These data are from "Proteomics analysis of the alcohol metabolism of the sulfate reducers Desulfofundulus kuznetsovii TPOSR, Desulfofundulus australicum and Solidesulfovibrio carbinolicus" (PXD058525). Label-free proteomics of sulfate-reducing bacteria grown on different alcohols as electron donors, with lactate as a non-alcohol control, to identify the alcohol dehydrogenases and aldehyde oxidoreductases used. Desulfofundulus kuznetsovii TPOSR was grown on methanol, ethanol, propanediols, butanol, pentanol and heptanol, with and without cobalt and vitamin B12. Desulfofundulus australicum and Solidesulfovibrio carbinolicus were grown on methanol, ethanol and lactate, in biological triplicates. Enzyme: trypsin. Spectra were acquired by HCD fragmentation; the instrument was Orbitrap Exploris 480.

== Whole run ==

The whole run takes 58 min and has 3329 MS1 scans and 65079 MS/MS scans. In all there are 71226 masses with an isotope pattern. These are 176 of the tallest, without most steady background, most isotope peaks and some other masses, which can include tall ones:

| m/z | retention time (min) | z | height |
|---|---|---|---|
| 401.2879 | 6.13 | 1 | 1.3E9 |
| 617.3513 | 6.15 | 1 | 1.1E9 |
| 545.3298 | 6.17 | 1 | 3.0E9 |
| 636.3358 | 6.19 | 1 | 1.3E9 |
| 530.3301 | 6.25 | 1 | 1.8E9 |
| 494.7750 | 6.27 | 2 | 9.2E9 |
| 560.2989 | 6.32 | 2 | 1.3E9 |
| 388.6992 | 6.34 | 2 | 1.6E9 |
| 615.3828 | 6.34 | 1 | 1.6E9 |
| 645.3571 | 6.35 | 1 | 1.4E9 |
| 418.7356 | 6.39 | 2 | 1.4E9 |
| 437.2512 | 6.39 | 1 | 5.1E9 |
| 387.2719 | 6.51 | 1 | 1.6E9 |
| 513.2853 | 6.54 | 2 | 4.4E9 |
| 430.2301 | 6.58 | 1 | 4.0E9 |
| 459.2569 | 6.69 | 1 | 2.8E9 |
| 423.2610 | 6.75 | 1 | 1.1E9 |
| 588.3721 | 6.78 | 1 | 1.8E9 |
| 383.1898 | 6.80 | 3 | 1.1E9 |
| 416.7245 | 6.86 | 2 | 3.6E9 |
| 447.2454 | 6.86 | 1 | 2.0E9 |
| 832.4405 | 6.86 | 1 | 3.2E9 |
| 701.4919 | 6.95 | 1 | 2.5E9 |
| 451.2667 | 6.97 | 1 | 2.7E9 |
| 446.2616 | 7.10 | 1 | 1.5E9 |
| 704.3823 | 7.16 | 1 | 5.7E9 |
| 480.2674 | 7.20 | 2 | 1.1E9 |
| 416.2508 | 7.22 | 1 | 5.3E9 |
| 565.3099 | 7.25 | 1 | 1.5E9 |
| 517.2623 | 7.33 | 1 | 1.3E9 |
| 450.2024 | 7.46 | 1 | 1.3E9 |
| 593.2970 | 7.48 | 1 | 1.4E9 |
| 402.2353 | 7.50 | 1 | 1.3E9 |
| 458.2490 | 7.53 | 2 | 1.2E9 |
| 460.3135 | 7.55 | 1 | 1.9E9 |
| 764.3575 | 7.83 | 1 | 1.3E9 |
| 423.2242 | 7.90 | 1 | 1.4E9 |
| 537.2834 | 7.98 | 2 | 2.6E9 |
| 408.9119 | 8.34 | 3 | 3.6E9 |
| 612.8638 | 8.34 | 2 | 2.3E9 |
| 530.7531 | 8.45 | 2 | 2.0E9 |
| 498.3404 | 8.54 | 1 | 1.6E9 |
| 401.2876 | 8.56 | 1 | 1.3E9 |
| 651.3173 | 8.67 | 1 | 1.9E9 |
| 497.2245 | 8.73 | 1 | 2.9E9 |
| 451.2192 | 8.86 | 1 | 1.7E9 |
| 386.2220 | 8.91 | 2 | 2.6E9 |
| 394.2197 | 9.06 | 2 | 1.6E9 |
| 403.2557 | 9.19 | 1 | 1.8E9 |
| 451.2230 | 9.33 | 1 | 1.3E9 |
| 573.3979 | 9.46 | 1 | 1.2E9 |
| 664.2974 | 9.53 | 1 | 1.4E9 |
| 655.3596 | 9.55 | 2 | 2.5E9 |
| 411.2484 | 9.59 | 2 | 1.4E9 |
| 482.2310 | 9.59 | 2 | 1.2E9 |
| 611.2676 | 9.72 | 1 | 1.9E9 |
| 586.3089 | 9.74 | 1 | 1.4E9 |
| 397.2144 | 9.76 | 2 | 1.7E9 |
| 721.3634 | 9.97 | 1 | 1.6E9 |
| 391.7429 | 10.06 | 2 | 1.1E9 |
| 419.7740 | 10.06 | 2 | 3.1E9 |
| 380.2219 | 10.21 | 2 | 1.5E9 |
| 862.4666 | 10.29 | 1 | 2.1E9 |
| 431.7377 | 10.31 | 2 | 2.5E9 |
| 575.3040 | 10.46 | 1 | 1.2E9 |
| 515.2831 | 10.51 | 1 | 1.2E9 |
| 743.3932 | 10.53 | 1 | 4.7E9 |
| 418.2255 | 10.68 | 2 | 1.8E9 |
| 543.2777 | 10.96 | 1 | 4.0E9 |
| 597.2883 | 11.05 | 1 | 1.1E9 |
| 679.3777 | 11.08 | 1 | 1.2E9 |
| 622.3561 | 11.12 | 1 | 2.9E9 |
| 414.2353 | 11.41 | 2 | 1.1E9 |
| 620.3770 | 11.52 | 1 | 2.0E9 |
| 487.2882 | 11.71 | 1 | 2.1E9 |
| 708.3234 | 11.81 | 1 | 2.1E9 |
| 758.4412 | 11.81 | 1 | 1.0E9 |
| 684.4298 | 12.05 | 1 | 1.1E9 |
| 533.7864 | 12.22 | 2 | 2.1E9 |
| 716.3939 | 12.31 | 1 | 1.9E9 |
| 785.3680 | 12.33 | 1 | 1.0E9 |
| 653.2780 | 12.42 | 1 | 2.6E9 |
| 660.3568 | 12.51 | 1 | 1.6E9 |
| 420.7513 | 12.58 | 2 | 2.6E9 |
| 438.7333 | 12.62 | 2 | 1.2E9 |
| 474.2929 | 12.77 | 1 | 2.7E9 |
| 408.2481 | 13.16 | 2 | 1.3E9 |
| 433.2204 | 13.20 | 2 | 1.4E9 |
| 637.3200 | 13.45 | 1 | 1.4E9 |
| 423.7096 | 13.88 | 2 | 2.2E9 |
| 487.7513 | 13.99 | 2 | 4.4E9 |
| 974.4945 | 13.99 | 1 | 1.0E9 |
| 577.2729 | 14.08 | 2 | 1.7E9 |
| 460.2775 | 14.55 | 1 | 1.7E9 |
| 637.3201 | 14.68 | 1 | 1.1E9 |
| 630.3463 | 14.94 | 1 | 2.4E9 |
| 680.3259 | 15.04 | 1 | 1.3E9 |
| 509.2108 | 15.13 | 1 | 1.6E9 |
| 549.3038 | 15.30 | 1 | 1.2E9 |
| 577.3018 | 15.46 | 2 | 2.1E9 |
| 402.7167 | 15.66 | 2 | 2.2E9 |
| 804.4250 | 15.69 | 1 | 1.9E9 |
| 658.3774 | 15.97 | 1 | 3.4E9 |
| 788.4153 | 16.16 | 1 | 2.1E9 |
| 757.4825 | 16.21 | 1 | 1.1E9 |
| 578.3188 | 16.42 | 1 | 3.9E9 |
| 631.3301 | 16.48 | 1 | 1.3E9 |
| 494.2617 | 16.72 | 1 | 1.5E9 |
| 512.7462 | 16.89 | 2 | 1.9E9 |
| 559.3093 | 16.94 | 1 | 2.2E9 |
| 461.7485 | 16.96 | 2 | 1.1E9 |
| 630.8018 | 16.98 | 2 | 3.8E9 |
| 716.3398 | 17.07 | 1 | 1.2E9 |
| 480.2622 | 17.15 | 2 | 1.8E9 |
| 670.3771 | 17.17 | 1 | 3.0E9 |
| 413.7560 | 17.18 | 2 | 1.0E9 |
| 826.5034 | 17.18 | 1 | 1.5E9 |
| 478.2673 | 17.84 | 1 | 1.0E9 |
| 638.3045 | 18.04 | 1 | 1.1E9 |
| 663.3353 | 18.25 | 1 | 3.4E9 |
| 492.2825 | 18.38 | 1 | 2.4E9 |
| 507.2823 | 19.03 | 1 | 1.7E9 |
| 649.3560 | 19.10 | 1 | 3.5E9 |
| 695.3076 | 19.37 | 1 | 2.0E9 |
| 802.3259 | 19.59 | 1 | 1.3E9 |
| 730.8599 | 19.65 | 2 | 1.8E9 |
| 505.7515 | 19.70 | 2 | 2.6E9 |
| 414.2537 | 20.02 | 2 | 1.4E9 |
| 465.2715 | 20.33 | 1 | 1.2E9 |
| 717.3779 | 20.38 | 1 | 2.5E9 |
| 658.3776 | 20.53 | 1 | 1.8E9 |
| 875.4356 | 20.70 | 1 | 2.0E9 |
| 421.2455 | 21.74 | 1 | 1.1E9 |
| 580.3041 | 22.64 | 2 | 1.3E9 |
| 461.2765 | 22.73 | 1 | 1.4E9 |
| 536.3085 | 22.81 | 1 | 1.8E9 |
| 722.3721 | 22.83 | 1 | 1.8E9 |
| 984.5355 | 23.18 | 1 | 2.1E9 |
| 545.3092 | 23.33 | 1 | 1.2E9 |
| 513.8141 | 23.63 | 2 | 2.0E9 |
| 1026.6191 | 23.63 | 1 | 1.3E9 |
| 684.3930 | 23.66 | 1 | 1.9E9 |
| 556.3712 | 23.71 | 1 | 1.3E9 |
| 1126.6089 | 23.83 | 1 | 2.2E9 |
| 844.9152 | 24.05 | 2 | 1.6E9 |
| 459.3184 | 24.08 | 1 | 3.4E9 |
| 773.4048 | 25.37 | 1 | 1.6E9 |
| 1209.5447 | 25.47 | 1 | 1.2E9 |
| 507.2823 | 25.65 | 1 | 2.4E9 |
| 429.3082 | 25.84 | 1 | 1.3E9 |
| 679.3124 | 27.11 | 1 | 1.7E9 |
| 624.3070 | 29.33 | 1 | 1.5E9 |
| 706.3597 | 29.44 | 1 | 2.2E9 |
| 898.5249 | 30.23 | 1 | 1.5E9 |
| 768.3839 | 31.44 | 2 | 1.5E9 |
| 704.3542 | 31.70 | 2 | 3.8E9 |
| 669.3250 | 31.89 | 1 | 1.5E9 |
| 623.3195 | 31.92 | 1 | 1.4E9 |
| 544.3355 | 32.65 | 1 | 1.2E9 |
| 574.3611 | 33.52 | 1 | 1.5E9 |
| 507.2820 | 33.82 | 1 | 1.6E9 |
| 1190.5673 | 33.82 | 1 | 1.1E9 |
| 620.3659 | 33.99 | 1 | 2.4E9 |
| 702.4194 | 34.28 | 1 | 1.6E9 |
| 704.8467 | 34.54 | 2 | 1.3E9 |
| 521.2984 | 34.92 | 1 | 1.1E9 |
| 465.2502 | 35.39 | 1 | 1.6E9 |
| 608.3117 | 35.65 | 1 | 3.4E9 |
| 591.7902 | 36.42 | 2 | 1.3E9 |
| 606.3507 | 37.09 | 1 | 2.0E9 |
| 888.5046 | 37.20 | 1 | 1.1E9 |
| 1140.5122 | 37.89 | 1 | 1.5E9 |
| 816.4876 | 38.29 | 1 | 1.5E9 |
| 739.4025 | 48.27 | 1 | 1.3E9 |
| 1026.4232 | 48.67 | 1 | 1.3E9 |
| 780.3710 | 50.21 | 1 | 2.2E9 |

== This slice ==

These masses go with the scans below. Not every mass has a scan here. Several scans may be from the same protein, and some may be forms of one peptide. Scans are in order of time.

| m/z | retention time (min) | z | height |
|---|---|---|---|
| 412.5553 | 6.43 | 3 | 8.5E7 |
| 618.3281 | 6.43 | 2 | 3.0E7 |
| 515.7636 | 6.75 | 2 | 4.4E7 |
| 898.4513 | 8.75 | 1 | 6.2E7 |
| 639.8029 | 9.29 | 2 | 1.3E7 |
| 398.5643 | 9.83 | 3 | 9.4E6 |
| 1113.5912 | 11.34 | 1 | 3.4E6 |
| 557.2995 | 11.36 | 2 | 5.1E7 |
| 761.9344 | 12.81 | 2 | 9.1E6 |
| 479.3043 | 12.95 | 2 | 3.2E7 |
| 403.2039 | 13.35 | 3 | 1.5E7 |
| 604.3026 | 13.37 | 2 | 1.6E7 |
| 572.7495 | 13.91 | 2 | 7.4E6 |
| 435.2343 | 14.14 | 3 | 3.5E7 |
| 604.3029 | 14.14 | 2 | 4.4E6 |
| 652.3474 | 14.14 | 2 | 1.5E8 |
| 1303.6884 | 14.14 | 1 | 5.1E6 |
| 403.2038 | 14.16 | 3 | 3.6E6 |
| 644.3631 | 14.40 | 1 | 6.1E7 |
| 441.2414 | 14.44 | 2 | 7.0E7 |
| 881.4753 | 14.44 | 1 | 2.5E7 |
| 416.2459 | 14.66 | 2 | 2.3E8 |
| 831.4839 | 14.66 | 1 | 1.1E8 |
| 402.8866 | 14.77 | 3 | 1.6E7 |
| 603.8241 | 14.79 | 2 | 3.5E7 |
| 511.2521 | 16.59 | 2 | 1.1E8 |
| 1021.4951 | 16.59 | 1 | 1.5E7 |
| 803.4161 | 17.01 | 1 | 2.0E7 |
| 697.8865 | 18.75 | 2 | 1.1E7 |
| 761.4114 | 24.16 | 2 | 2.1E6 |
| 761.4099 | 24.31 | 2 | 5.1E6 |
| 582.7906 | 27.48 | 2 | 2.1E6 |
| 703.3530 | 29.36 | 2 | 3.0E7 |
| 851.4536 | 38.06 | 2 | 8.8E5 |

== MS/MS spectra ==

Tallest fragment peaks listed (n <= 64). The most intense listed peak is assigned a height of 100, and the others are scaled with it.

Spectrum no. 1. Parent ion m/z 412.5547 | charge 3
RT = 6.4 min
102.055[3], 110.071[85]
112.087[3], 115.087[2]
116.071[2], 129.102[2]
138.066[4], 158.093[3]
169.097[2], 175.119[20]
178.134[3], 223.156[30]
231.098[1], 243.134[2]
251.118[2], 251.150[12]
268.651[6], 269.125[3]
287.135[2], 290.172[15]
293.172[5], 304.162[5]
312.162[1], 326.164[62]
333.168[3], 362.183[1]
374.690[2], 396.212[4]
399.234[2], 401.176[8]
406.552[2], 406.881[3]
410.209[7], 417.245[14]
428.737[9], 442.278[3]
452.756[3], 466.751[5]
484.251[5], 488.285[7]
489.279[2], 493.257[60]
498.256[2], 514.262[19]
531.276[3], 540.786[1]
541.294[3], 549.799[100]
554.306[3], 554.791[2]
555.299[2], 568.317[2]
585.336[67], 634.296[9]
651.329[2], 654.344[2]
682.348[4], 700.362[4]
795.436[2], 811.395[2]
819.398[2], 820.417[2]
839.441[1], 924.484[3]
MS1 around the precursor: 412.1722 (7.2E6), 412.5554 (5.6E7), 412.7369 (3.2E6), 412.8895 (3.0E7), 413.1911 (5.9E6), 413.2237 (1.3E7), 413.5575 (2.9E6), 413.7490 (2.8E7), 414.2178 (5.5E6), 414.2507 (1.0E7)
Fragment matches: y1 +R = 175.119, y2 +E = 304.162, y3 +L = 417.245, y4 +A = 488.285, y5 +P = 585.336, y5(2+) = 293.172, y6 +D = 700.362, y7(2+) +R = 428.737, y8(2+) +E = 493.257, y9(2+) +I = 549.799, b2 +HI = 251.150, b4(2+) +ER = 268.651, b5(2+) +D = 326.164, b6(2+) +P = 374.690, b7(2+) +A = 410.209, b8(2+) +L = 466.751, b9(2+) +E = 531.276, y1-17 = 158.093, y2-17 = 287.135, y3-18 = 399.234, y6-18 = 682.348, y7-17 = 839.441, y8-18(2+) = 484.251, b3-18 = 362.183, b5-17 = 634.296, a2 = 223.156, precursor-18(3+) = 406.552, precursor-17(3+) = 406.881, int PA = 169.097, int IE = 243.134, int ERD = 401.176, int IERD = 514.262, imm(E) = 102.055, imm(H) = 110.071, imm(R-17) = 112.087
Top candidate: HIERDPALER (0.99)
From: ATP-dependent Clp protease ATP-binding subunit ClpC (SAMN02745219_02750, A0A1M6JZ95, Desulfofundulus thermosubterraneus)

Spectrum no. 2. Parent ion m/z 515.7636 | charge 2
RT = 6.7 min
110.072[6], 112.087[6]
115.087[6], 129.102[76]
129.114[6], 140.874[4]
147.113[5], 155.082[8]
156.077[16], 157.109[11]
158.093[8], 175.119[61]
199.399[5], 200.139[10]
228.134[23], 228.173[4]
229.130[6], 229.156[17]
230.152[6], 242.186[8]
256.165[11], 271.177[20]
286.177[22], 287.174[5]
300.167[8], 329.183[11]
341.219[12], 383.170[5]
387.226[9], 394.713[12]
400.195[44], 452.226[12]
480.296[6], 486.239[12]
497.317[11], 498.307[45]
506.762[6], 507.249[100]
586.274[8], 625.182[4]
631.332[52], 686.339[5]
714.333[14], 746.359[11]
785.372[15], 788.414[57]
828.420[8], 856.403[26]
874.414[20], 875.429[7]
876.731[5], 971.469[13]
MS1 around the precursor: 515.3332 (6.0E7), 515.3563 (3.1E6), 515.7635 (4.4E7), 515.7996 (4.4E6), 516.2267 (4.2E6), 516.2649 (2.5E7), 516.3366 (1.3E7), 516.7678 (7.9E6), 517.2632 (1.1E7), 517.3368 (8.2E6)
Fragment matches: y1 +R = 175.119, y5 = 631.332, y6 +D = 746.359, y7 +Q = 874.414, b3 +RQD = 400.195, b4 +W = 586.274, b5 +Q = 714.333, b6 +A = 785.372, b7 +A = 856.403, y1-18 = 157.109, y1-17 = 158.093, y2-17 = 229.130, y3-17 = 300.167, b3-17 = 383.170, a1 = 129.114, a5 = 686.339, precursor-18(2+) = 506.762, precursor-17(2+) = 507.249, imm(R-17) = 112.087
Top candidate: RQDWQAAR (0.99)
From: ATP-dependent Clp protease ATP-binding subunit ClpC (SAMN02745219_02750, A0A1M6JZ95, Desulfofundulus thermosubterraneus)

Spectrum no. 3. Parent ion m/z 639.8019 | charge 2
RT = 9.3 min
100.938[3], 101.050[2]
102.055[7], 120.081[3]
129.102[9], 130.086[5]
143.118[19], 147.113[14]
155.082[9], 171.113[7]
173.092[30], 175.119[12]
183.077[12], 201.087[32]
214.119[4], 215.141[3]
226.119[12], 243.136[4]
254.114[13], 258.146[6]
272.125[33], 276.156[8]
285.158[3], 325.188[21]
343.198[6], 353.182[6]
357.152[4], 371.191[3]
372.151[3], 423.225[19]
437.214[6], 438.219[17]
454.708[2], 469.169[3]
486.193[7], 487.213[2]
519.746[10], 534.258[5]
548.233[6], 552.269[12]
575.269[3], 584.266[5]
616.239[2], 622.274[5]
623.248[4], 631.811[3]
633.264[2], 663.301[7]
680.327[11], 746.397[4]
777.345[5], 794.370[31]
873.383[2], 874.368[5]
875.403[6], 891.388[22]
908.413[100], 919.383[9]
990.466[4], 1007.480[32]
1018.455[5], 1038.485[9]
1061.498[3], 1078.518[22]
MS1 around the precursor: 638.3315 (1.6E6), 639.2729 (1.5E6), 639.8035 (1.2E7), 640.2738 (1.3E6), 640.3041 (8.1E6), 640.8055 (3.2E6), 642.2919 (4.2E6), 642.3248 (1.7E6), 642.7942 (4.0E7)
Fragment matches: y1 +K = 147.113, y2 +E = 276.156, y3 +F = 423.225, y4 +E = 552.269, y5 +Q = 680.327, y6 +N = 794.370, y7 +N = 908.413, y7(2+) = 454.708, y8 +V = 1007.480, y9 +A = 1078.518, b2 +EA = 201.087, b3 +A = 272.125, b4 +V = 371.191, y1-18 = 129.102, y1-17 = 130.086, y2-18 = 258.146, y4-18 = 534.258, y5-17 = 663.301, y6-17 = 777.345, y7-17 = 891.388, y9-17 = 1061.498, b2-18 = 183.077, b3-18 = 254.114, b4-18 = 353.182, a1 = 102.055, a2 = 173.092, a4 = 343.198, int AV-28 = 143.118, int AV = 171.113, int VN = 214.119, int AVN = 285.158, int NNQ = 357.152, int NQE = 372.151, int NNQE = 486.193, imm(F) = 120.081
Top candidate: EAAVNNQEFEK (0.99)
From: ATP-dependent Clp protease ATP-binding subunit ClpC (SAMN02745219_02750, A0A1M6JZ95, Desulfofundulus thermosubterraneus)

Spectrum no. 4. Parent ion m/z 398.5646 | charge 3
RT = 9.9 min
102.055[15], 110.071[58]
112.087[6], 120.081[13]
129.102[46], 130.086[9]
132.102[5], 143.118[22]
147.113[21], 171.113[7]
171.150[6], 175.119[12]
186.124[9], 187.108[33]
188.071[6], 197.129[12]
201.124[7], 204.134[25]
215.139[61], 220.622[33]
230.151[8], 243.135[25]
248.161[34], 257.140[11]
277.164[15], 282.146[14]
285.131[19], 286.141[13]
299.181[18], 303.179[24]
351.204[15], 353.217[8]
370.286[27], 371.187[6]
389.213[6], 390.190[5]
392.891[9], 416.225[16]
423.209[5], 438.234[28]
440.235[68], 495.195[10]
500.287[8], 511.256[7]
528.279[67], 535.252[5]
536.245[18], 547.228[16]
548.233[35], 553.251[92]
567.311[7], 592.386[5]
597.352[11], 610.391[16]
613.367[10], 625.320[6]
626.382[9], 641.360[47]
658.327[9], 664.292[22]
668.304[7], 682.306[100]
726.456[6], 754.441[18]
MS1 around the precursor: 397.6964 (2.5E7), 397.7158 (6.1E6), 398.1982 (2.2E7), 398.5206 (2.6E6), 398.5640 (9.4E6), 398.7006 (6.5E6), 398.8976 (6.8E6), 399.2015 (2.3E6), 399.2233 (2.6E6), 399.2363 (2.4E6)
Fragment matches: y1 +R = 175.119, y2 +Q = 303.179, y3 +H = 440.235, y3(2+) = 220.622, y4(2+) +L = 277.164, b4 = 528.279, b5 +I = 641.360, b6 +L = 754.441, y3-17 = 423.209, b4-17 = 511.256, a4 = 500.287, a5 = 613.367, a6 = 726.456, precursor-17(3+) = 392.891, imm(E) = 102.055, imm(H) = 110.071, imm(R-17) = 112.087
Top candidate: RLEEILHQR (0.99)
From: ATP-dependent Clp protease ATP-binding subunit ClpC (SAMN02745219_02750, A0A1M6JZ95, Desulfofundulus thermosubterraneus)

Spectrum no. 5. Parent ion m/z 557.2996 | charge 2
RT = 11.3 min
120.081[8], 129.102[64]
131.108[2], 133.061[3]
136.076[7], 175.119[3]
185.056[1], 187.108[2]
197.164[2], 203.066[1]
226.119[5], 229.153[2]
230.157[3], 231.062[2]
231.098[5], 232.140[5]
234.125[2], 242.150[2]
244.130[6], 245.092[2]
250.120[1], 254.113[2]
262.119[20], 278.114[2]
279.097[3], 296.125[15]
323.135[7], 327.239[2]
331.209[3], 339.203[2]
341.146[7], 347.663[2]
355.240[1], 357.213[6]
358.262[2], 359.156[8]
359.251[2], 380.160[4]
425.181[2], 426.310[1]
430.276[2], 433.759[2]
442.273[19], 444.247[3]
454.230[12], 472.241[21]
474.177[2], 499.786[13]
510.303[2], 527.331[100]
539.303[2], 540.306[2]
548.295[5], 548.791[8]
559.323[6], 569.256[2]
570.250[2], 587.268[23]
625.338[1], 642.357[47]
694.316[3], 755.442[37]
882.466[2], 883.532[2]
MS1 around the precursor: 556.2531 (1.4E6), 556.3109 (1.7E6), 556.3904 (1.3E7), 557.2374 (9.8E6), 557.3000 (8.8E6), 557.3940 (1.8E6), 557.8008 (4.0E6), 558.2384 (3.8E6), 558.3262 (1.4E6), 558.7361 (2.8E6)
Fragment matches: y1 +R = 175.119, y2 +G = 232.140, y3 +V = 331.209, y4 +V = 430.276, y5 +P = 527.331, y6 +D = 642.357, y7 +L = 755.442, y8 +K = 883.532, y8(2+) = 442.273, y9(2+) +D = 499.786, b2 +DD = 231.062, b3 +K = 359.156, b4 +L = 472.241, b5 +D = 587.268, b8 +PVV = 882.466, y5-17 = 510.303, y8-17(2+) = 433.759, b3-18 = 341.146, b4-18 = 454.230, b5-18 = 569.256, a2 = 203.066, a4 = 444.247, precursor-18(2+) = 548.295, precursor-17(2+) = 548.791, int DK = 244.130, int DKL = 357.213
Top candidate: DDKLDPVVGR (0.99)
From: ATP-dependent Clp protease ATP-binding subunit ClpC (SAMN02745219_02750, A0A1M6JZ95, Desulfofundulus thermosubterraneus)

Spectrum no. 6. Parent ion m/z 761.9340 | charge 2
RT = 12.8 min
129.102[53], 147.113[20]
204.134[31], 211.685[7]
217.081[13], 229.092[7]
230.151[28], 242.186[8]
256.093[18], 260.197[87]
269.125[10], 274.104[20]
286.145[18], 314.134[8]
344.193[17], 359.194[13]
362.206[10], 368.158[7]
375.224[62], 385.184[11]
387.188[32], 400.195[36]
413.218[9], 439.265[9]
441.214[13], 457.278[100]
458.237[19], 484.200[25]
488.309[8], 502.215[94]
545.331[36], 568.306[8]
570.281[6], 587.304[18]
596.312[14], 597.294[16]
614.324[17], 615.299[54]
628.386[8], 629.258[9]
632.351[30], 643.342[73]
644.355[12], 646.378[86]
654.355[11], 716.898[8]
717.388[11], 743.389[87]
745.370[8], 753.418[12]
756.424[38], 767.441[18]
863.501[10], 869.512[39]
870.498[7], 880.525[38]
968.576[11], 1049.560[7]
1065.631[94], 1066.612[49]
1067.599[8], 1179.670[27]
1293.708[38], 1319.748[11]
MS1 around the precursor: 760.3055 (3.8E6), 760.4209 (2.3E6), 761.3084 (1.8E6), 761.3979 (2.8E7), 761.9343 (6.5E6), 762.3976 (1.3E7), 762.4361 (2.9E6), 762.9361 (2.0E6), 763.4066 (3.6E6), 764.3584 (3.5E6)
Fragment matches: y1 +K = 147.113, y2 +G = 204.134, y5 +PGV = 457.278, y7 +GE = 643.342, y8 +I = 756.424, y9 +L = 869.512, y10 +V = 968.576, y11 +P = 1065.631, y12 +N = 1179.670, y13 +N = 1293.708, b2 +TK = 230.151, b3 +N = 344.193, b4 +N = 458.237, b6 +PV = 654.355, b7 +L = 767.441, b8 +I = 880.525, y1-18 = 129.102, y6-18 = 568.306, b4-17 = 441.214, b7-18(2+) = 375.224, b8-17 = 863.501, b10-17 = 1049.560, precursor-17(2+) = 753.418, int NN = 229.092
Top candidate: TKNNPVLIGEPGVGK (0.99)
From: ATP-dependent Clp protease ATP-binding subunit ClpC (SAMN02745219_02750, A0A1M6JZ95, Desulfofundulus thermosubterraneus)

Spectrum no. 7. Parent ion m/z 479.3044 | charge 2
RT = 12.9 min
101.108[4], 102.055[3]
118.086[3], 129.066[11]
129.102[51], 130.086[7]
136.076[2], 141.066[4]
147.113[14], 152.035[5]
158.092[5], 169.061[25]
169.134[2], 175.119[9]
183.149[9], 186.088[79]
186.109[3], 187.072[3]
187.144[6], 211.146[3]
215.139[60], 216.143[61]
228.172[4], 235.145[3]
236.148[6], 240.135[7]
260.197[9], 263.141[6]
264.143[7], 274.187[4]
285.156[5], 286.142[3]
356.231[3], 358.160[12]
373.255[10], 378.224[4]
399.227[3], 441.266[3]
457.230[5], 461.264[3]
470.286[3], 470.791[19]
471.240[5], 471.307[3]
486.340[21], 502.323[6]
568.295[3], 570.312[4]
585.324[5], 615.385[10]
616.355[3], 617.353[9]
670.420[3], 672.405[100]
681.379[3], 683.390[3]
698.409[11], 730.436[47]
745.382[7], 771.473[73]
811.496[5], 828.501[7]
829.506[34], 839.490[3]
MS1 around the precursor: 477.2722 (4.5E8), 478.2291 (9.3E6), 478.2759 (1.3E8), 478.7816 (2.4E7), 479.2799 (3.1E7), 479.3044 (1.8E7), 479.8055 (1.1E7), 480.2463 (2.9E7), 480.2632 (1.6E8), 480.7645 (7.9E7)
Fragment matches: y1 +K = 147.113, y2 +I = 260.197, y4 +EI = 502.323, y5 +D = 617.353, y6 +I = 730.436, y7 +V = 829.506, b2 +KV = 228.172, b5 +IDE = 585.324, b6 +I = 698.409, b7 +I = 811.496, y1-18 = 129.102, y1-17 = 130.086, b2-17 = 211.146, b5-17 = 568.295, b6-17 = 681.379, a1 = 101.108, a6 = 670.420, precursor-17(2+) = 470.791, int IDE = 358.160, int VIDE = 457.230, imm(E) = 102.055
Top candidate: KVIDEIIK (0.98)
From: ATP-dependent Clp protease ATP-binding subunit ClpC (SAMN02745219_02750, A0A1M6JZ95, Desulfofundulus thermosubterraneus)

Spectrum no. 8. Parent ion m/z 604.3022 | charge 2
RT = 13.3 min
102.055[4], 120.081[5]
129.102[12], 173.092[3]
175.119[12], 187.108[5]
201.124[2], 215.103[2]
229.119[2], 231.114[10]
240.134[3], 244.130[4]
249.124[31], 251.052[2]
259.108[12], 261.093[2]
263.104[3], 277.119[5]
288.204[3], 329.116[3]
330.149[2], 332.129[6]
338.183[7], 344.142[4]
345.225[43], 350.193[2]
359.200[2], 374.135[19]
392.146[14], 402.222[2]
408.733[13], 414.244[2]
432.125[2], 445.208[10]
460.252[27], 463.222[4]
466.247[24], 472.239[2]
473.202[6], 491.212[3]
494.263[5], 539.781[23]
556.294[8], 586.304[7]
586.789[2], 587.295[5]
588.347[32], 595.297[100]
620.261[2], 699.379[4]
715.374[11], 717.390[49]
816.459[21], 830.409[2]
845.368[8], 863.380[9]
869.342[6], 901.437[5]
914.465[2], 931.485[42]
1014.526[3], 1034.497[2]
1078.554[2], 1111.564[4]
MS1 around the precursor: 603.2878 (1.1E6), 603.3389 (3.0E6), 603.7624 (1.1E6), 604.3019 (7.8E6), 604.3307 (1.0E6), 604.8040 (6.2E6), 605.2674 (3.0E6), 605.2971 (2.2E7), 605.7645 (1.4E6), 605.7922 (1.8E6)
Fragment matches: y1 +R = 175.119, y2 +I = 288.204, y3 +G = 345.225, y4 +D = 460.252, y5 +K = 588.347, y6 +E = 717.390, y6(2+) = 359.200, y7 +V = 816.459, y7(2+) = 408.733, y8 +D = 931.485, y8(2+) = 466.247, y9 +F = 1078.554, y9(2+) = 539.781, b2 +EF = 277.119, b3 +D = 392.146, b4 +V = 491.212, b5 +E = 620.261, b7 +KD = 863.380, y6-18 = 699.379, y6-18(2+) = 350.193, y8-17 = 914.465, b2-18 = 259.108, b3-18 = 374.135, b4-18 = 473.202, b7-18 = 845.368, a1 = 102.055, a2 = 249.124, a4 = 463.222, precursor-18(2+) = 595.297, int DV-28 = 187.108, int VE-28 = 201.124, int DV = 215.103, int VE = 229.119, int KD = 244.130, int FD = 263.104, int DVEK = 472.239, imm(F) = 120.081
Top candidate: EFDVEKDGIR (0.99)
From: AAA domain-containing protein (SAMN02745219_02353, A0A1M6IJX8, Desulfofundulus thermosubterraneus)

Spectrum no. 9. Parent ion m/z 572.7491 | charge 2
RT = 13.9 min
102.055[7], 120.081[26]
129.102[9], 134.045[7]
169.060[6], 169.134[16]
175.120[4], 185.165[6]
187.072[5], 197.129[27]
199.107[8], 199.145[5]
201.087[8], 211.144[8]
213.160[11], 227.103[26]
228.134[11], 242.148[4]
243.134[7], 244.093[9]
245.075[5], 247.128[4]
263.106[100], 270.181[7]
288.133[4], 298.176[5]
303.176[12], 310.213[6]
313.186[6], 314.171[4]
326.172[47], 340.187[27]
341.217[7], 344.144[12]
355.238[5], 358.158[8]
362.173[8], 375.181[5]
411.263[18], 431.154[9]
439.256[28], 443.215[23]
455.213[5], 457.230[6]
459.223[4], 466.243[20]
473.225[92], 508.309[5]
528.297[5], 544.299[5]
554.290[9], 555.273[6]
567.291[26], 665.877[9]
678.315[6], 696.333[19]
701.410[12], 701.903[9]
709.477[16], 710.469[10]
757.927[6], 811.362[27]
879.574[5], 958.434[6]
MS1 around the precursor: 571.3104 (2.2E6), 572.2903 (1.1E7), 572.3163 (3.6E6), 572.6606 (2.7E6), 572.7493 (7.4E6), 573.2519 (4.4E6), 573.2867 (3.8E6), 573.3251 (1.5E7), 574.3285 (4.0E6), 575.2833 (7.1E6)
Fragment matches: y1 +R = 175.120, y3 +GA = 303.176, y4 +Y = 466.243, y5 +T = 567.291, y6 +E = 696.333, y7 +D = 811.362, y8 +F = 958.434, b2 +EG = 187.072, b2-18 = 169.060, b4-18 = 431.154, a1 = 102.055, imm(F) = 120.081
Top candidate: EGFDETYGAR (0.99)
From: ATP-dependent Clp protease ATP-binding subunit ClpC (SAMN02745219_02750, A0A1M6JZ95, Desulfofundulus thermosubterraneus)

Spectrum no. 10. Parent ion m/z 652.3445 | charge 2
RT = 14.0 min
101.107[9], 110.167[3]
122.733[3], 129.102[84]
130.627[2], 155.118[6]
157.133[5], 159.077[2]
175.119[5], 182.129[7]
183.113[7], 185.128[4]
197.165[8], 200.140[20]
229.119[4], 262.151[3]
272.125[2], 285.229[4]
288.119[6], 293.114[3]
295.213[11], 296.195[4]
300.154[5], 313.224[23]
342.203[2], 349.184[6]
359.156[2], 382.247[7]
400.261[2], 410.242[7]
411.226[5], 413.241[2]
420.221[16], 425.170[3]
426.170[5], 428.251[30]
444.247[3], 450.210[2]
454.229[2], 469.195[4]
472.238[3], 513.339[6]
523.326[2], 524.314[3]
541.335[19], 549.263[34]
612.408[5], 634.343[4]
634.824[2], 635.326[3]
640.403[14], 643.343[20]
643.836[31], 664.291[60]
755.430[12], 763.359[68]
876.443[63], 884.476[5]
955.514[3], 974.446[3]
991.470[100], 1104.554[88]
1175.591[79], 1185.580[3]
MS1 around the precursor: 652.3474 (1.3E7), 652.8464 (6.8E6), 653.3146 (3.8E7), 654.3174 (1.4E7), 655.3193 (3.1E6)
Fragment matches: y1 +R = 175.119, y2 +S = 262.151, y3 +S = 349.184, y4 +A = 420.221, y5 +E = 549.263, y6 +D = 664.291, y7 +V = 763.359, y8 +L = 876.443, y9 +D = 991.470, y10 +I = 1104.554, y11 +A = 1175.591, b2 +KA = 200.140, b3 +I = 313.224, b4 +D = 428.251, b5 +L = 541.335, b6 +V = 640.403, b7 +D = 755.430, b8 +E = 884.476, b9 +A = 955.514, y9-17 = 974.446, b2-18 = 182.129, b2-17 = 183.113, b3-18 = 295.213, b3-17 = 296.195, b4-18 = 410.242, b4-17 = 411.226, b5-18 = 523.326, b5-17 = 524.314, a1 = 101.107, a3 = 285.229, a5 = 513.339, a6 = 612.408, precursor-18(2+) = 643.343, precursor-17(2+) = 643.836, int AI-28 = 157.133, int AS = 159.077, int AI = 185.128, int ID = 229.119, int EAS = 288.119, int AID = 300.154, int IDL = 342.203, int AIDL = 413.241
Top candidate: KAIDLVDEASSR (0.90)
From: ATP-dependent Clp protease ATP-binding subunit ClpC (SAMN02745219_02750, A0A1M6JZ95, Desulfofundulus thermosubterraneus)

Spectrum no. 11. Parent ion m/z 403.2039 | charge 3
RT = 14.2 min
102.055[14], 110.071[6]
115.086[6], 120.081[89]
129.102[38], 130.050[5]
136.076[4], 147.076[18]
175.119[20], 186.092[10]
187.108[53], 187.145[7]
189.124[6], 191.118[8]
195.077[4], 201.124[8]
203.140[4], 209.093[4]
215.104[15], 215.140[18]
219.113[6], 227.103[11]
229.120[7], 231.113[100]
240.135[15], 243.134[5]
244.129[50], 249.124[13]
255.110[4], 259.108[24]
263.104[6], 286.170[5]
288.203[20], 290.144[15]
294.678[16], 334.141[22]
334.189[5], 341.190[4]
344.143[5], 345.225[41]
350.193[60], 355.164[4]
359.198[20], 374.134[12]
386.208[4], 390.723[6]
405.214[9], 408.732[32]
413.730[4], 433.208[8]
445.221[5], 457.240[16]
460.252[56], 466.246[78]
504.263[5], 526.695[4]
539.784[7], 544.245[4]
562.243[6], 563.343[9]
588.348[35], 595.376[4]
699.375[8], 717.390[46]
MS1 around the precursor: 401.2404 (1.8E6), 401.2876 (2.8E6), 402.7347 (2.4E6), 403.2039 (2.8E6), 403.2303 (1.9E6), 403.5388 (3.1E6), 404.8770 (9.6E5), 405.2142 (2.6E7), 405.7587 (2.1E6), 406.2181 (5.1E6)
The same neutral mass as scan 8, in a different charge state. Recurring here: that scan's y3, y4, y5, y6, y6(2+), y7(2+), y8(2+) and y9(2+).
Fragment matches: y1 +R = 175.119, y2 +I = 288.203, y3 +G = 345.225, y4 +D = 460.252, y5 +K = 588.348, y5(2+) = 294.678, y6 +E = 717.390, y6(2+) = 359.198, y7(2+) +V = 408.732, y8(2+) +D = 466.246, y9(2+) +F = 539.784, y6-18 = 699.375, y6-18(2+) = 350.193, y8-18(2+) = 457.240, b2-18 = 259.108, b3-18 = 374.134, a1 = 102.055, a2 = 249.124, int DV-28 = 187.108, int VE-28 = 201.124, int DV = 215.104, int VE = 229.120, int KD = 244.129, int FD = 263.104, imm(F) = 120.081
Top candidate: EFDVEKDGIR (0.99)
From: AAA domain-containing protein (SAMN02745219_02353, A0A1M6IJX8, Desulfofundulus thermosubterraneus)

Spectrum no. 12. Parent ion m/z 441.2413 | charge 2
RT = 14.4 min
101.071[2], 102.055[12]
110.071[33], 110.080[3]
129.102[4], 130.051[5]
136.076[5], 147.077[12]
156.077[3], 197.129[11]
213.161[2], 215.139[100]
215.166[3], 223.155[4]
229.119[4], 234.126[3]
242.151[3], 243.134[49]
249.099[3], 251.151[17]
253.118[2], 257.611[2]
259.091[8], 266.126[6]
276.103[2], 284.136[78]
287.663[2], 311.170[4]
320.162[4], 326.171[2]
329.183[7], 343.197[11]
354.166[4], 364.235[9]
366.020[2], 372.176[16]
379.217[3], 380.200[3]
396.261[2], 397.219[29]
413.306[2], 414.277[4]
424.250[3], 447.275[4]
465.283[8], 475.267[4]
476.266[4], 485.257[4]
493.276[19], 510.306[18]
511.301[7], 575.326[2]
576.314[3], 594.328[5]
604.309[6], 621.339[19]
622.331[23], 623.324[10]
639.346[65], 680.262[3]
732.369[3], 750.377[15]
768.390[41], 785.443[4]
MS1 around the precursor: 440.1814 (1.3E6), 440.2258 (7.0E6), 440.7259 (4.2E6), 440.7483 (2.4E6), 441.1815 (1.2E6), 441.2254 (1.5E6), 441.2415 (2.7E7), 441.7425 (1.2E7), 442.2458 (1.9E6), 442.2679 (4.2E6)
Fragment matches: y1 +Q = 147.077, y2 +H = 284.136, y3 +L = 397.219, y4 +I = 510.306, y5 +E = 639.346, y6 +E = 768.390, b2 +LE = 243.134, b3 +E = 372.176, b4 +I = 485.257, y1-17 = 130.051, y2-18 = 266.126, y4-17 = 493.276, y5-18 = 621.339, y5-18(2+) = 311.170, y6-18 = 750.377, b3-18 = 354.166, a2 = 215.139, int LH-28 = 223.155, int LH = 251.151, int EE = 259.091, int ILH = 364.235, imm(Q) = 101.071, imm(E) = 102.055, imm(H) = 110.071
Top candidate: LEEILHQ (0.95)
From: ATP-dependent Clp protease ATP-binding subunit ClpC (SAMN02745219_02750, A0A1M6JZ95, Desulfofundulus thermosubterraneus)

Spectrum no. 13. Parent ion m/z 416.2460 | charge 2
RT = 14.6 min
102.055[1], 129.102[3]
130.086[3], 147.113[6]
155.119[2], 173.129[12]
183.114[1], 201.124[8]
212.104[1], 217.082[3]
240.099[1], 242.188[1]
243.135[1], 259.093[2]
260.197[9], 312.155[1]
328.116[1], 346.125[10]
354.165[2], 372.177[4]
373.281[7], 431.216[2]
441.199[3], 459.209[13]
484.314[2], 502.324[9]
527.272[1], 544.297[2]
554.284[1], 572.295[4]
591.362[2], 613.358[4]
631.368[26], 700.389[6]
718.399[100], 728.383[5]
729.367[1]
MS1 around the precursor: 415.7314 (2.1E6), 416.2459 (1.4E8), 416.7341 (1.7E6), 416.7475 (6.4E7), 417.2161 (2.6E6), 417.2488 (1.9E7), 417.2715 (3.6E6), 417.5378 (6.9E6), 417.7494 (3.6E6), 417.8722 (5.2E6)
Fragment matches: y1 +K = 147.113, y2 +L = 260.197, y3 +L = 373.281, y4 +E = 502.324, y5 +E = 631.368, y6 +S = 718.399, b2 +LS = 201.124, b4 +EE = 459.209, b5 +L = 572.295, y1-18 = 129.102, y1-17 = 130.086, y2-18 = 242.188, y4-18 = 484.314, y5-18 = 613.358, y6-18 = 700.389, b2-18 = 183.114, b3-18 = 312.155, b4-18 = 441.199, b5-18 = 554.284, a2 = 173.129, a4 = 431.216, a5 = 544.297, int SE = 217.082, int EL = 243.135, int EE = 259.093, int SEE-18 = 328.116, int SEE = 346.125, int EEL-18 = 354.165, int EEL = 372.177, imm(E) = 102.055
Top candidate: LSEELLK (0.98)
From: ATP-dependent Clp protease ATP-binding subunit ClpC (SAMN02745219_02750, A0A1M6JZ95, Desulfofundulus thermosubterraneus)

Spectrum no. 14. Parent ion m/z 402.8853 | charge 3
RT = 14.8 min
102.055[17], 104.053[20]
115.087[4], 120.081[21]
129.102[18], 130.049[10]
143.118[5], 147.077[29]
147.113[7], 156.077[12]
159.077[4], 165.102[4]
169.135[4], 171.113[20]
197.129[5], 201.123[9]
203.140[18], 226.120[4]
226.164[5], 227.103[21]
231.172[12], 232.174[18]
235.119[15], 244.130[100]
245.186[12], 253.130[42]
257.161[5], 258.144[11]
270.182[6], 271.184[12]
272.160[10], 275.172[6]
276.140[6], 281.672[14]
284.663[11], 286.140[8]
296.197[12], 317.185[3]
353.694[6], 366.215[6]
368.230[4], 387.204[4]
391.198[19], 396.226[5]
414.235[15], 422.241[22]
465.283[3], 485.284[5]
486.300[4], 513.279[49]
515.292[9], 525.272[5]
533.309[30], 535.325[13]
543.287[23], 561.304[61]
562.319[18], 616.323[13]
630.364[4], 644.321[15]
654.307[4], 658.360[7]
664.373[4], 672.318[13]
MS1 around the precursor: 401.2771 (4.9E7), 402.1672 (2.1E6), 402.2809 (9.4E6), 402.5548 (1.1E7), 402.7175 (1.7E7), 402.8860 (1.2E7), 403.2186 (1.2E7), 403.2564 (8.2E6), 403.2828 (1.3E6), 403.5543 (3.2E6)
Fragment matches: y1 +K = 147.113, y2 +Q = 275.172, y3 +F = 422.241, y4 +L = 535.325, y5 +E = 664.373, b4 = 414.235, b6 +EE = 672.318, y1-18 = 129.102, y2-18 = 257.161, y2-17 = 258.144, b4-18 = 396.226, b5-18 = 525.272, b6-18 = 654.307, imm(E) = 102.055, imm(F) = 120.081
Top candidate: KIGDEELFQK (0.99)
From: Fe-S oxidoreductase (SAMN02745218_02686, A0A1M5D0S1, Desulfofundulus australicus)

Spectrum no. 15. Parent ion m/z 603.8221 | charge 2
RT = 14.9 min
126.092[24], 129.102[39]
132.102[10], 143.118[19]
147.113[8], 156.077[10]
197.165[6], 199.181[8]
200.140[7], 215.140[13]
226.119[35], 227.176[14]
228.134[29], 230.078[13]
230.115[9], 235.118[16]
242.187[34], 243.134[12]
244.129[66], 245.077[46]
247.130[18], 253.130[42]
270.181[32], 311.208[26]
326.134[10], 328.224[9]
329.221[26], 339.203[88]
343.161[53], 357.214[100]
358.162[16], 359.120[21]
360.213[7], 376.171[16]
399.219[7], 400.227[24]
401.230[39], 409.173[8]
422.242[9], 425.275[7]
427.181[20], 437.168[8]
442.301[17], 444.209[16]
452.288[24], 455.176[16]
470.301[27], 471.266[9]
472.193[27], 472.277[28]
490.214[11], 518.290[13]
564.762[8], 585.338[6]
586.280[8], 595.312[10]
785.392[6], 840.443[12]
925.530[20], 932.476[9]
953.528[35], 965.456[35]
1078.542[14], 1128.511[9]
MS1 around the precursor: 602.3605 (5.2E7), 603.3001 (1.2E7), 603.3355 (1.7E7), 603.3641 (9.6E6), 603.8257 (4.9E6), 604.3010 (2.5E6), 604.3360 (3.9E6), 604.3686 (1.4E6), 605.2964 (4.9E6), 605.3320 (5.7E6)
Fragment matches: y1 +K = 147.113, y3 +FQ = 422.242, y8 = 965.456, y9 +I = 1078.542, b2 +KI = 242.187, b8 = 932.476, y1-18 = 129.102, precursor-17(2+) = 595.312
Top candidate: KIGDEELFQK (0.90)
From: Fe-S oxidoreductase (SAMN02745218_02686, A0A1M5D0S1, Desulfofundulus australicus)

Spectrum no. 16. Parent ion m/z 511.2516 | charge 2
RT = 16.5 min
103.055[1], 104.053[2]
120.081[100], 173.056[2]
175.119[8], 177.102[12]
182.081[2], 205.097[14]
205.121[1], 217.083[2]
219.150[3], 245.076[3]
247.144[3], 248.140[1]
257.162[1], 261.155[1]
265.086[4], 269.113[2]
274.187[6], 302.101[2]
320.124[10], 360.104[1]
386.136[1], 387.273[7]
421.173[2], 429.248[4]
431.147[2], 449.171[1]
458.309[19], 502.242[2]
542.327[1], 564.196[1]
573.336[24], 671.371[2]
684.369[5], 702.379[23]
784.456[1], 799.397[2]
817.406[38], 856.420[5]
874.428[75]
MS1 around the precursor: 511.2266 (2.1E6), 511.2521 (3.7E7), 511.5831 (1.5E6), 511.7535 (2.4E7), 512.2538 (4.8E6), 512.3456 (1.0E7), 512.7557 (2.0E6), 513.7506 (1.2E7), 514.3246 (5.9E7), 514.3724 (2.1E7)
Fragment matches: y1 +R = 175.119, y2 +V = 274.187, y3 +L = 387.273, y4 +A = 458.309, y5 +D = 573.336, y6 +E = 702.379, y7 +D = 817.406, y8 +G = 874.428, b2 +FG = 205.097, b3 +D = 320.124, b4 +E = 449.171, b5 +D = 564.196, y2-17 = 257.162, y6-18 = 684.369, y7-18 = 799.397, y8-18 = 856.420, a2 = 177.102, a4 = 421.173, precursor-18(2+) = 502.242, int GD = 173.056, int DE-28 = 217.083, int DE = 245.076, int GDE = 302.101, int DED = 360.104, imm(F) = 120.081
Top candidate: FGDEDALVR (0.99)
From: ATP-dependent Clp protease ATP-binding subunit ClpC (SAMN02745219_02750, A0A1M6JZ95, Desulfofundulus thermosubterraneus)

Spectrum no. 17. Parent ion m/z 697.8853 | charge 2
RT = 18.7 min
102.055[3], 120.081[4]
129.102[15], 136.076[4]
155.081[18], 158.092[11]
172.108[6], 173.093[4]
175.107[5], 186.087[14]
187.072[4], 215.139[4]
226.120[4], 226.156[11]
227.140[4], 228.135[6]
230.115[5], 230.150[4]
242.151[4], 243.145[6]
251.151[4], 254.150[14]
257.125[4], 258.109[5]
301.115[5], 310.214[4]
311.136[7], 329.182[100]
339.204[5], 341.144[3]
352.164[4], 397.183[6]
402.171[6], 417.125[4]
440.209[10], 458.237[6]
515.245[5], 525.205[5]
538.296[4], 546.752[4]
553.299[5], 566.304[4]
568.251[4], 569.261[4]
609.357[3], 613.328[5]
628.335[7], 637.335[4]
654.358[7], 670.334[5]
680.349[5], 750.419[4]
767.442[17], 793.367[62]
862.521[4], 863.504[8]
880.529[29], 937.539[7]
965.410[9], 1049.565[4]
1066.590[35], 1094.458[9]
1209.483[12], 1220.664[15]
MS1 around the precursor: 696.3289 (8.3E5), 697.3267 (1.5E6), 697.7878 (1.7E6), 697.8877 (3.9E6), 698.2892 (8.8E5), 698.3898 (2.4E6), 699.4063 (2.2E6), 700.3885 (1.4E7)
Against scan 6, this peptide measures about 128.10 Da lighter. The peaks in common include that scan's b2, b4, b6, b7 and b8. Shifted by that mass: that scan's y5 to 329.182 (y4 here), y7 to 515.245 (y6 here), y8 to 628.335 (y7 here).
Fragment matches: y2 +VG = 175.107, y4 +PG = 329.182, y6 +GE = 515.245, y7 +I = 628.335, b2 +TK = 230.150, b4 +NN = 458.237, b6 +PV = 654.358, b7 +L = 767.442, b8 +I = 880.529, b9 +G = 937.539, b10 +E = 1066.590, b12 +PG = 1220.664, b6-17 = 637.335, b7-17 = 750.419, b8-18 = 862.521, b8-17 = 863.504, b10-17 = 1049.565, int PG = 155.081, int GE = 187.072, int KN = 243.145, int PGV = 254.150, int PVL = 310.214, int GEPG = 341.144, int PVLIGE = 609.357, imm(E) = 102.055
Top candidate: TKNNPVLIGEPGVG (0.98)
From: ATP-dependent Clp protease ATP-binding subunit ClpC (SAMN02745219_02750, A0A1M6JZ95, Desulfofundulus thermosubterraneus)

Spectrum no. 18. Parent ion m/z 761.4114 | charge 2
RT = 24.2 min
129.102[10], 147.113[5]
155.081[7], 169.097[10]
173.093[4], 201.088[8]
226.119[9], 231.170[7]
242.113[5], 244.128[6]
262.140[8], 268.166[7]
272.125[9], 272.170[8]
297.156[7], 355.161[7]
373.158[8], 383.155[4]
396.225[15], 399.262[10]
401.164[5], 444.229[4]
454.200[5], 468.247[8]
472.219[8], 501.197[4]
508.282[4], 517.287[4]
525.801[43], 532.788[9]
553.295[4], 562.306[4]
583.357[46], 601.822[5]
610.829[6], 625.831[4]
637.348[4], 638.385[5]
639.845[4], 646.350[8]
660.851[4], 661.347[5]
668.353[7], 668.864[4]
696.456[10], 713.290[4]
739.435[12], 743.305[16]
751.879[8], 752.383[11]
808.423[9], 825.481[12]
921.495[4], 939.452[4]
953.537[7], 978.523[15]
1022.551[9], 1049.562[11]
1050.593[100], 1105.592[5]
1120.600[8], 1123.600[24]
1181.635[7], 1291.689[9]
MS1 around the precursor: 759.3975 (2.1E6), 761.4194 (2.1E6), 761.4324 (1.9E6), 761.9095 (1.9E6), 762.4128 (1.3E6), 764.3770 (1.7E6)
Fragment matches: y2 +PR = 272.170, y5 +PLT = 583.357, y7 +EI = 825.481, y8 +Q = 953.537, y9 +P = 1050.593, y9(2+) = 525.801, y10 +M = 1181.635, y11(2+) +P = 639.845, y12(2+) +G = 668.353, b3 +VSG = 244.128, b5 +PM = 472.219, b9 = 939.452, y9-17(2+) = 517.287, b2-18 = 169.097, b3-18 = 226.119, a5 = 444.229, int GP = 155.081, int SGP = 242.113, int PQE = 355.161, int PQEI = 468.247
Top candidate: VSGPMPQEIPLTPR (0.99)
From: ATP-dependent Clp protease ATP-binding subunit ClpC (SAMN02745219_02750, A0A1M6JZ95, Desulfofundulus thermosubterraneus)

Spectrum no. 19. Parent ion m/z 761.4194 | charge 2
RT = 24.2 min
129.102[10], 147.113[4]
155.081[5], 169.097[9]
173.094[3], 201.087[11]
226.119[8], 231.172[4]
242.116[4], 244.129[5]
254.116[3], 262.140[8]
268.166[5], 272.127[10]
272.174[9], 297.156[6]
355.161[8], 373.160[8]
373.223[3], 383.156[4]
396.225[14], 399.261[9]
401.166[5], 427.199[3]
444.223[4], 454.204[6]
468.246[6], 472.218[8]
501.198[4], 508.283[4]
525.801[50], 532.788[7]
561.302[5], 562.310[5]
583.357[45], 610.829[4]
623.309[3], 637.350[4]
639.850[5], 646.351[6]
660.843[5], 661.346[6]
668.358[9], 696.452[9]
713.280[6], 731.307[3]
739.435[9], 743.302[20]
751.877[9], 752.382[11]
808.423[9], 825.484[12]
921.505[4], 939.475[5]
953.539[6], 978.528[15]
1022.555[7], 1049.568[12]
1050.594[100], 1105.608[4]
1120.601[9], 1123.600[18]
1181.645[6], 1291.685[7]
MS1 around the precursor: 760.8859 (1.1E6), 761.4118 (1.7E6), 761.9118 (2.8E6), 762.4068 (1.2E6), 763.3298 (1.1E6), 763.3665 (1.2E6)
The same precursor as scan 18 and at about the same time. Recurring here: scan 18's y5, y7, y8, y9, y9(2+), y10, y11(2+) and y12(2+).
Fragment matches: y2 +PR = 272.174, y3 +T = 373.223, y5 +PL = 583.357, y6 +I = 696.452, y7 +E = 825.484, y8 +Q = 953.539, y9 +P = 1050.594, y9(2+) = 525.801, y10 +M = 1181.645, y11(2+) +P = 639.850, y12(2+) +G = 668.358, b3 +VSG = 244.129, b5 +PM = 472.218, b9 = 939.475, b2-18 = 169.097, b3-18 = 226.119, b5-18 = 454.204, int GP = 155.081, int SGP = 242.116, int PQE = 355.161, int PQEI = 468.246
Top candidate: VSGPMPQEIPLTPR (0.90)
From: ATP-dependent Clp protease ATP-binding subunit ClpC (SAMN02745219_02750, A0A1M6JZ95, Desulfofundulus thermosubterraneus)

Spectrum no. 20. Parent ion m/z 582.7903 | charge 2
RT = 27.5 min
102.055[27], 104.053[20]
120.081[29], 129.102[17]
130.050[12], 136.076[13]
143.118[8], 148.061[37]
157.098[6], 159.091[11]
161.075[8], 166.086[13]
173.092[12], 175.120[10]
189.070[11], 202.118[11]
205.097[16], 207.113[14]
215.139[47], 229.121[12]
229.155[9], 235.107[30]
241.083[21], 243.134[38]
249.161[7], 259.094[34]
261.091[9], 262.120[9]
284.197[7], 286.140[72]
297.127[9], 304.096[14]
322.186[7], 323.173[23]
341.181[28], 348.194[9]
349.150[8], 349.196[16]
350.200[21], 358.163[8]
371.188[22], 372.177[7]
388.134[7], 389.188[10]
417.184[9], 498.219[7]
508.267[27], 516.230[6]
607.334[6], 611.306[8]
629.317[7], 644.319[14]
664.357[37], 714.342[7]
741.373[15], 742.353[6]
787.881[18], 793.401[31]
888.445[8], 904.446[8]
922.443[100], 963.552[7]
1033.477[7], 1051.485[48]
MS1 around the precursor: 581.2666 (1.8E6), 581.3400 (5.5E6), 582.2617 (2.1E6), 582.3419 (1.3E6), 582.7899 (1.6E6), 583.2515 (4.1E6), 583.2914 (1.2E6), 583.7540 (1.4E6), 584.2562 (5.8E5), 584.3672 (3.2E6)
Fragment matches: y1 +R = 175.120, y2 +F = 322.186, y3 +W = 508.267, y4 +V = 607.334, y5 +G = 664.357, y6 +E = 793.401, y7 +E = 922.443, y8 +E = 1051.485, b2 +IE = 243.134, b3 +E = 372.177, y8-18 = 1033.477, a2 = 215.139, int EGV = 286.140, int EEE = 388.134, imm(E) = 102.055, imm(F) = 120.081, imm(W) = 159.091
Top candidate: IEEEGVWFR (0.99)
From: Queuine tRNA-ribosyltransferase (tgt, A0A1M6H7G1, Desulfofundulus thermosubterraneus)

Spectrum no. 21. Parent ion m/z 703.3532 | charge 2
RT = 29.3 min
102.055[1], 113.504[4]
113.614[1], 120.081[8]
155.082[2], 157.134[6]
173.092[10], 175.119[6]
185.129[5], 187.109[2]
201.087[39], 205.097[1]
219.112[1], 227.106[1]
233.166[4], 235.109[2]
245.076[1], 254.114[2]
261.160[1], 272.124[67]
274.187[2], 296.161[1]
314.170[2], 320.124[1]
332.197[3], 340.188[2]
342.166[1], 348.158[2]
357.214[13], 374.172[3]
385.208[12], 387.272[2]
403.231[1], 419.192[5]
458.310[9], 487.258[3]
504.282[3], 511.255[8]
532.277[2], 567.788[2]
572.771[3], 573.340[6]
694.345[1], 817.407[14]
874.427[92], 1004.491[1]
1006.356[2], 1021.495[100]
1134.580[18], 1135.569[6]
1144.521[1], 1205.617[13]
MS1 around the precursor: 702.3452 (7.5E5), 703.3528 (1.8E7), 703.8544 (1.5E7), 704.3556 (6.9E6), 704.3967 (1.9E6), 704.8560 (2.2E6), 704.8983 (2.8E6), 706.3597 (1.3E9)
Against scan 16, this peptide measures about 384.20 Da heavier. Shared peaks include scan 16's y1, y2, y3, y4, y5, y7 and y8.
Fragment matches: y1 +R = 175.119, y2 +V = 274.187, y3 +L = 387.272, y4 +A = 458.310, y5 +D = 573.340, y7 +DE = 817.407, y8 +G = 874.427, y9 +F = 1021.495, y9(2+) = 511.255, y10 +L = 1134.580, y10(2+) = 567.788, y11 +A = 1205.617, b2 +AE = 201.087, b3 +A = 272.124, b4 +L = 385.208, b5 +F = 532.277, b3-18 = 254.114, a2 = 173.092, a4 = 357.214, a5 = 504.282, precursor-18(2+) = 694.345, int AL-28 = 157.134, int AL = 185.129, int FG = 205.097, int LF-28 = 233.166, int DE = 245.076, int LF = 261.160, int EAL-18 = 296.161, int EAL = 314.170, int FGD = 320.124, int ALF = 332.197, imm(E) = 102.055, imm(F) = 120.081
Top candidate: AEALFGDEDALVR (0.99)
From: ATP-dependent Clp protease ATP-binding subunit ClpC (SAMN02745219_02750, A0A1M6JZ95, Desulfofundulus thermosubterraneus)

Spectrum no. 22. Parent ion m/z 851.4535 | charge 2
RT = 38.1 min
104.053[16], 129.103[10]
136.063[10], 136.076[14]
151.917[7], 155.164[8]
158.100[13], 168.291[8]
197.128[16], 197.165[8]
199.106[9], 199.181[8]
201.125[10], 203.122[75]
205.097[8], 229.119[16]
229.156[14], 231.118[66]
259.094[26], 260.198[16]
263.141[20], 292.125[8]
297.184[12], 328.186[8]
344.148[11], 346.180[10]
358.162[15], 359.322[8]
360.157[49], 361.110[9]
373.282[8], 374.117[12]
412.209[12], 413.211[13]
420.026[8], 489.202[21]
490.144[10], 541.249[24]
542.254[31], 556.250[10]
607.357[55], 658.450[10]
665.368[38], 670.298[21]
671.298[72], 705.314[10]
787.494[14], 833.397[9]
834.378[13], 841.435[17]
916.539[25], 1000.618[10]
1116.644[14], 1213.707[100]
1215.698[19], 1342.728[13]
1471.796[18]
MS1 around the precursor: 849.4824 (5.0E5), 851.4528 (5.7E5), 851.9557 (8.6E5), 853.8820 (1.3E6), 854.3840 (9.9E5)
Fragment matches: y2 +LK = 260.198, y3 +I = 373.282, y6 +TIA = 658.450, y7 +E = 787.494, y8 +E = 916.539, y10 +TV = 1116.644, y11 +P = 1213.707, y11(2+) = 607.357, y13 +EE = 1471.796, b2 +MV = 231.118, b3 +E = 360.157, b4 +E = 489.202, y1-18 = 129.103, a2 = 203.122, int PT = 199.106, int TV = 201.125, int VE = 229.119, int EE = 259.094, int VEE = 358.162, imm(M) = 104.053
Top candidate: MVEEPTVEETIAILK (0.99)
From: ATP-dependent Clp protease ATP-binding subunit ClpC (SAMN02745219_02750, A0A1M6JZ95, Desulfofundulus thermosubterraneus)

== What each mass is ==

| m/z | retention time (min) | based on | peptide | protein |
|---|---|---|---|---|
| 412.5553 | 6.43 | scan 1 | HIERDPALER | ATP-dependent Clp protease ATP-binding subunit ClpC (A0A1M6JZ95) |
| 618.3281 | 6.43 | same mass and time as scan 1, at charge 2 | HIERDPALER | ATP-dependent Clp protease ATP-binding subunit ClpC (A0A1M6JZ95) |
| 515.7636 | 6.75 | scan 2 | RQDWQAAR | ATP-dependent Clp protease ATP-binding subunit ClpC (A0A1M6JZ95) |
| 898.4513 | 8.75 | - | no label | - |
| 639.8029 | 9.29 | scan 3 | EAAVNNQEFEK | ATP-dependent Clp protease ATP-binding subunit ClpC (A0A1M6JZ95) |
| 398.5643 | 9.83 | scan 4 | RLEEILHQR | ATP-dependent Clp protease ATP-binding subunit ClpC (A0A1M6JZ95) |
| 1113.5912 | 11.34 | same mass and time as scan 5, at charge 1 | DDKLDPVVGR | ATP-dependent Clp protease ATP-binding subunit ClpC (A0A1M6JZ95) |
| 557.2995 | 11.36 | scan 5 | DDKLDPVVGR | ATP-dependent Clp protease ATP-binding subunit ClpC (A0A1M6JZ95) |
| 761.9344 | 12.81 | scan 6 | TKNNPVLIGEPGVGK | ATP-dependent Clp protease ATP-binding subunit ClpC (A0A1M6JZ95) |
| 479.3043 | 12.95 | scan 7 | KVIDEIIK | ATP-dependent Clp protease ATP-binding subunit ClpC (A0A1M6JZ95) |
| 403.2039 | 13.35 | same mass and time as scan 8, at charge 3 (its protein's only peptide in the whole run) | EFDVEKDGIR | AAA domain-containing protein (A0A1M6IJX8) (rests on one peptide) |
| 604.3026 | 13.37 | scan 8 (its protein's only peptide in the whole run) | EFDVEKDGIR | AAA domain-containing protein (A0A1M6IJX8) (rests on one peptide) |
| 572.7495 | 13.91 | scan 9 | EGFDETYGAR | ATP-dependent Clp protease ATP-binding subunit ClpC (A0A1M6JZ95) |
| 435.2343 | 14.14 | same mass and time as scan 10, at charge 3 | KAIDLVDEASSR | ATP-dependent Clp protease ATP-binding subunit ClpC (A0A1M6JZ95) |
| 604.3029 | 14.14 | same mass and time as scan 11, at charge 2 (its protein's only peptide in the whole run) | EFDVEKDGIR | AAA domain-containing protein (A0A1M6IJX8) (rests on one peptide) |
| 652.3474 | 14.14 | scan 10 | KAIDLVDEASSR | ATP-dependent Clp protease ATP-binding subunit ClpC (A0A1M6JZ95) |
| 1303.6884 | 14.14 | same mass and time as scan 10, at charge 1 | KAIDLVDEASSR | ATP-dependent Clp protease ATP-binding subunit ClpC (A0A1M6JZ95) |
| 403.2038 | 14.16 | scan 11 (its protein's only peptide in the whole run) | EFDVEKDGIR | AAA domain-containing protein (A0A1M6IJX8) (rests on one peptide) |
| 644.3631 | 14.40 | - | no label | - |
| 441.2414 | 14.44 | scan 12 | LEEILHQ | ATP-dependent Clp protease ATP-binding subunit ClpC (A0A1M6JZ95) |
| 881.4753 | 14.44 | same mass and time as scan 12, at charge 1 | LEEILHQ | ATP-dependent Clp protease ATP-binding subunit ClpC (A0A1M6JZ95) |
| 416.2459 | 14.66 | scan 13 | LSEELLK | ATP-dependent Clp protease ATP-binding subunit ClpC (A0A1M6JZ95) |
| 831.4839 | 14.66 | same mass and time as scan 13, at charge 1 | LSEELLK | ATP-dependent Clp protease ATP-binding subunit ClpC (A0A1M6JZ95) |
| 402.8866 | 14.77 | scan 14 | KIGDEELFQK | Fe-S oxidoreductase (A0A1M5D0S1) |
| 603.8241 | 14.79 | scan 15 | KIGDEELFQK | Fe-S oxidoreductase (A0A1M5D0S1) |
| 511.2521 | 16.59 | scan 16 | FGDEDALVR | ATP-dependent Clp protease ATP-binding subunit ClpC (A0A1M6JZ95) |
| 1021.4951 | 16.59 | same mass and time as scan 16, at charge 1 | FGDEDALVR | ATP-dependent Clp protease ATP-binding subunit ClpC (A0A1M6JZ95) |
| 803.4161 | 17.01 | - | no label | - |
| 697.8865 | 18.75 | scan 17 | TKNNPVLIGEPGVG | ATP-dependent Clp protease ATP-binding subunit ClpC (A0A1M6JZ95) |
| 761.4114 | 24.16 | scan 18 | VSGPMPQEIPLTPR | ATP-dependent Clp protease ATP-binding subunit ClpC (A0A1M6JZ95) |
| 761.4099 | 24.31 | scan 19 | VSGPMPQEIPLTPR | ATP-dependent Clp protease ATP-binding subunit ClpC (A0A1M6JZ95) |
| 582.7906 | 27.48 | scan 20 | IEEEGVWFR | tgt |
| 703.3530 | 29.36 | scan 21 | AEALFGDEDALVR | ATP-dependent Clp protease ATP-binding subunit ClpC (A0A1M6JZ95) |
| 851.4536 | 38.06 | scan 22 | MVEEPTVEETIAILK | ATP-dependent Clp protease ATP-binding subunit ClpC (A0A1M6JZ95) |

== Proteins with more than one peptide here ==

- Scans 1, 2, 3, 4, 5, 6, 7, 9, 10, 12, 13, 16, 17, 18, 19, 21 and 22: 16 peptides of ATP-dependent Clp protease ATP-binding subunit ClpC (SAMN02745219_02750, A0A1M6JZ95, Desulfofundulus thermosubterraneus). These scans cover residues 71-84, 181-190, 205-219, 268-275, 328-337, 343-357, 395-406, 433-443, 462-469, 506-514, 564-576, 760-769 and 783-789 of its 828 residues.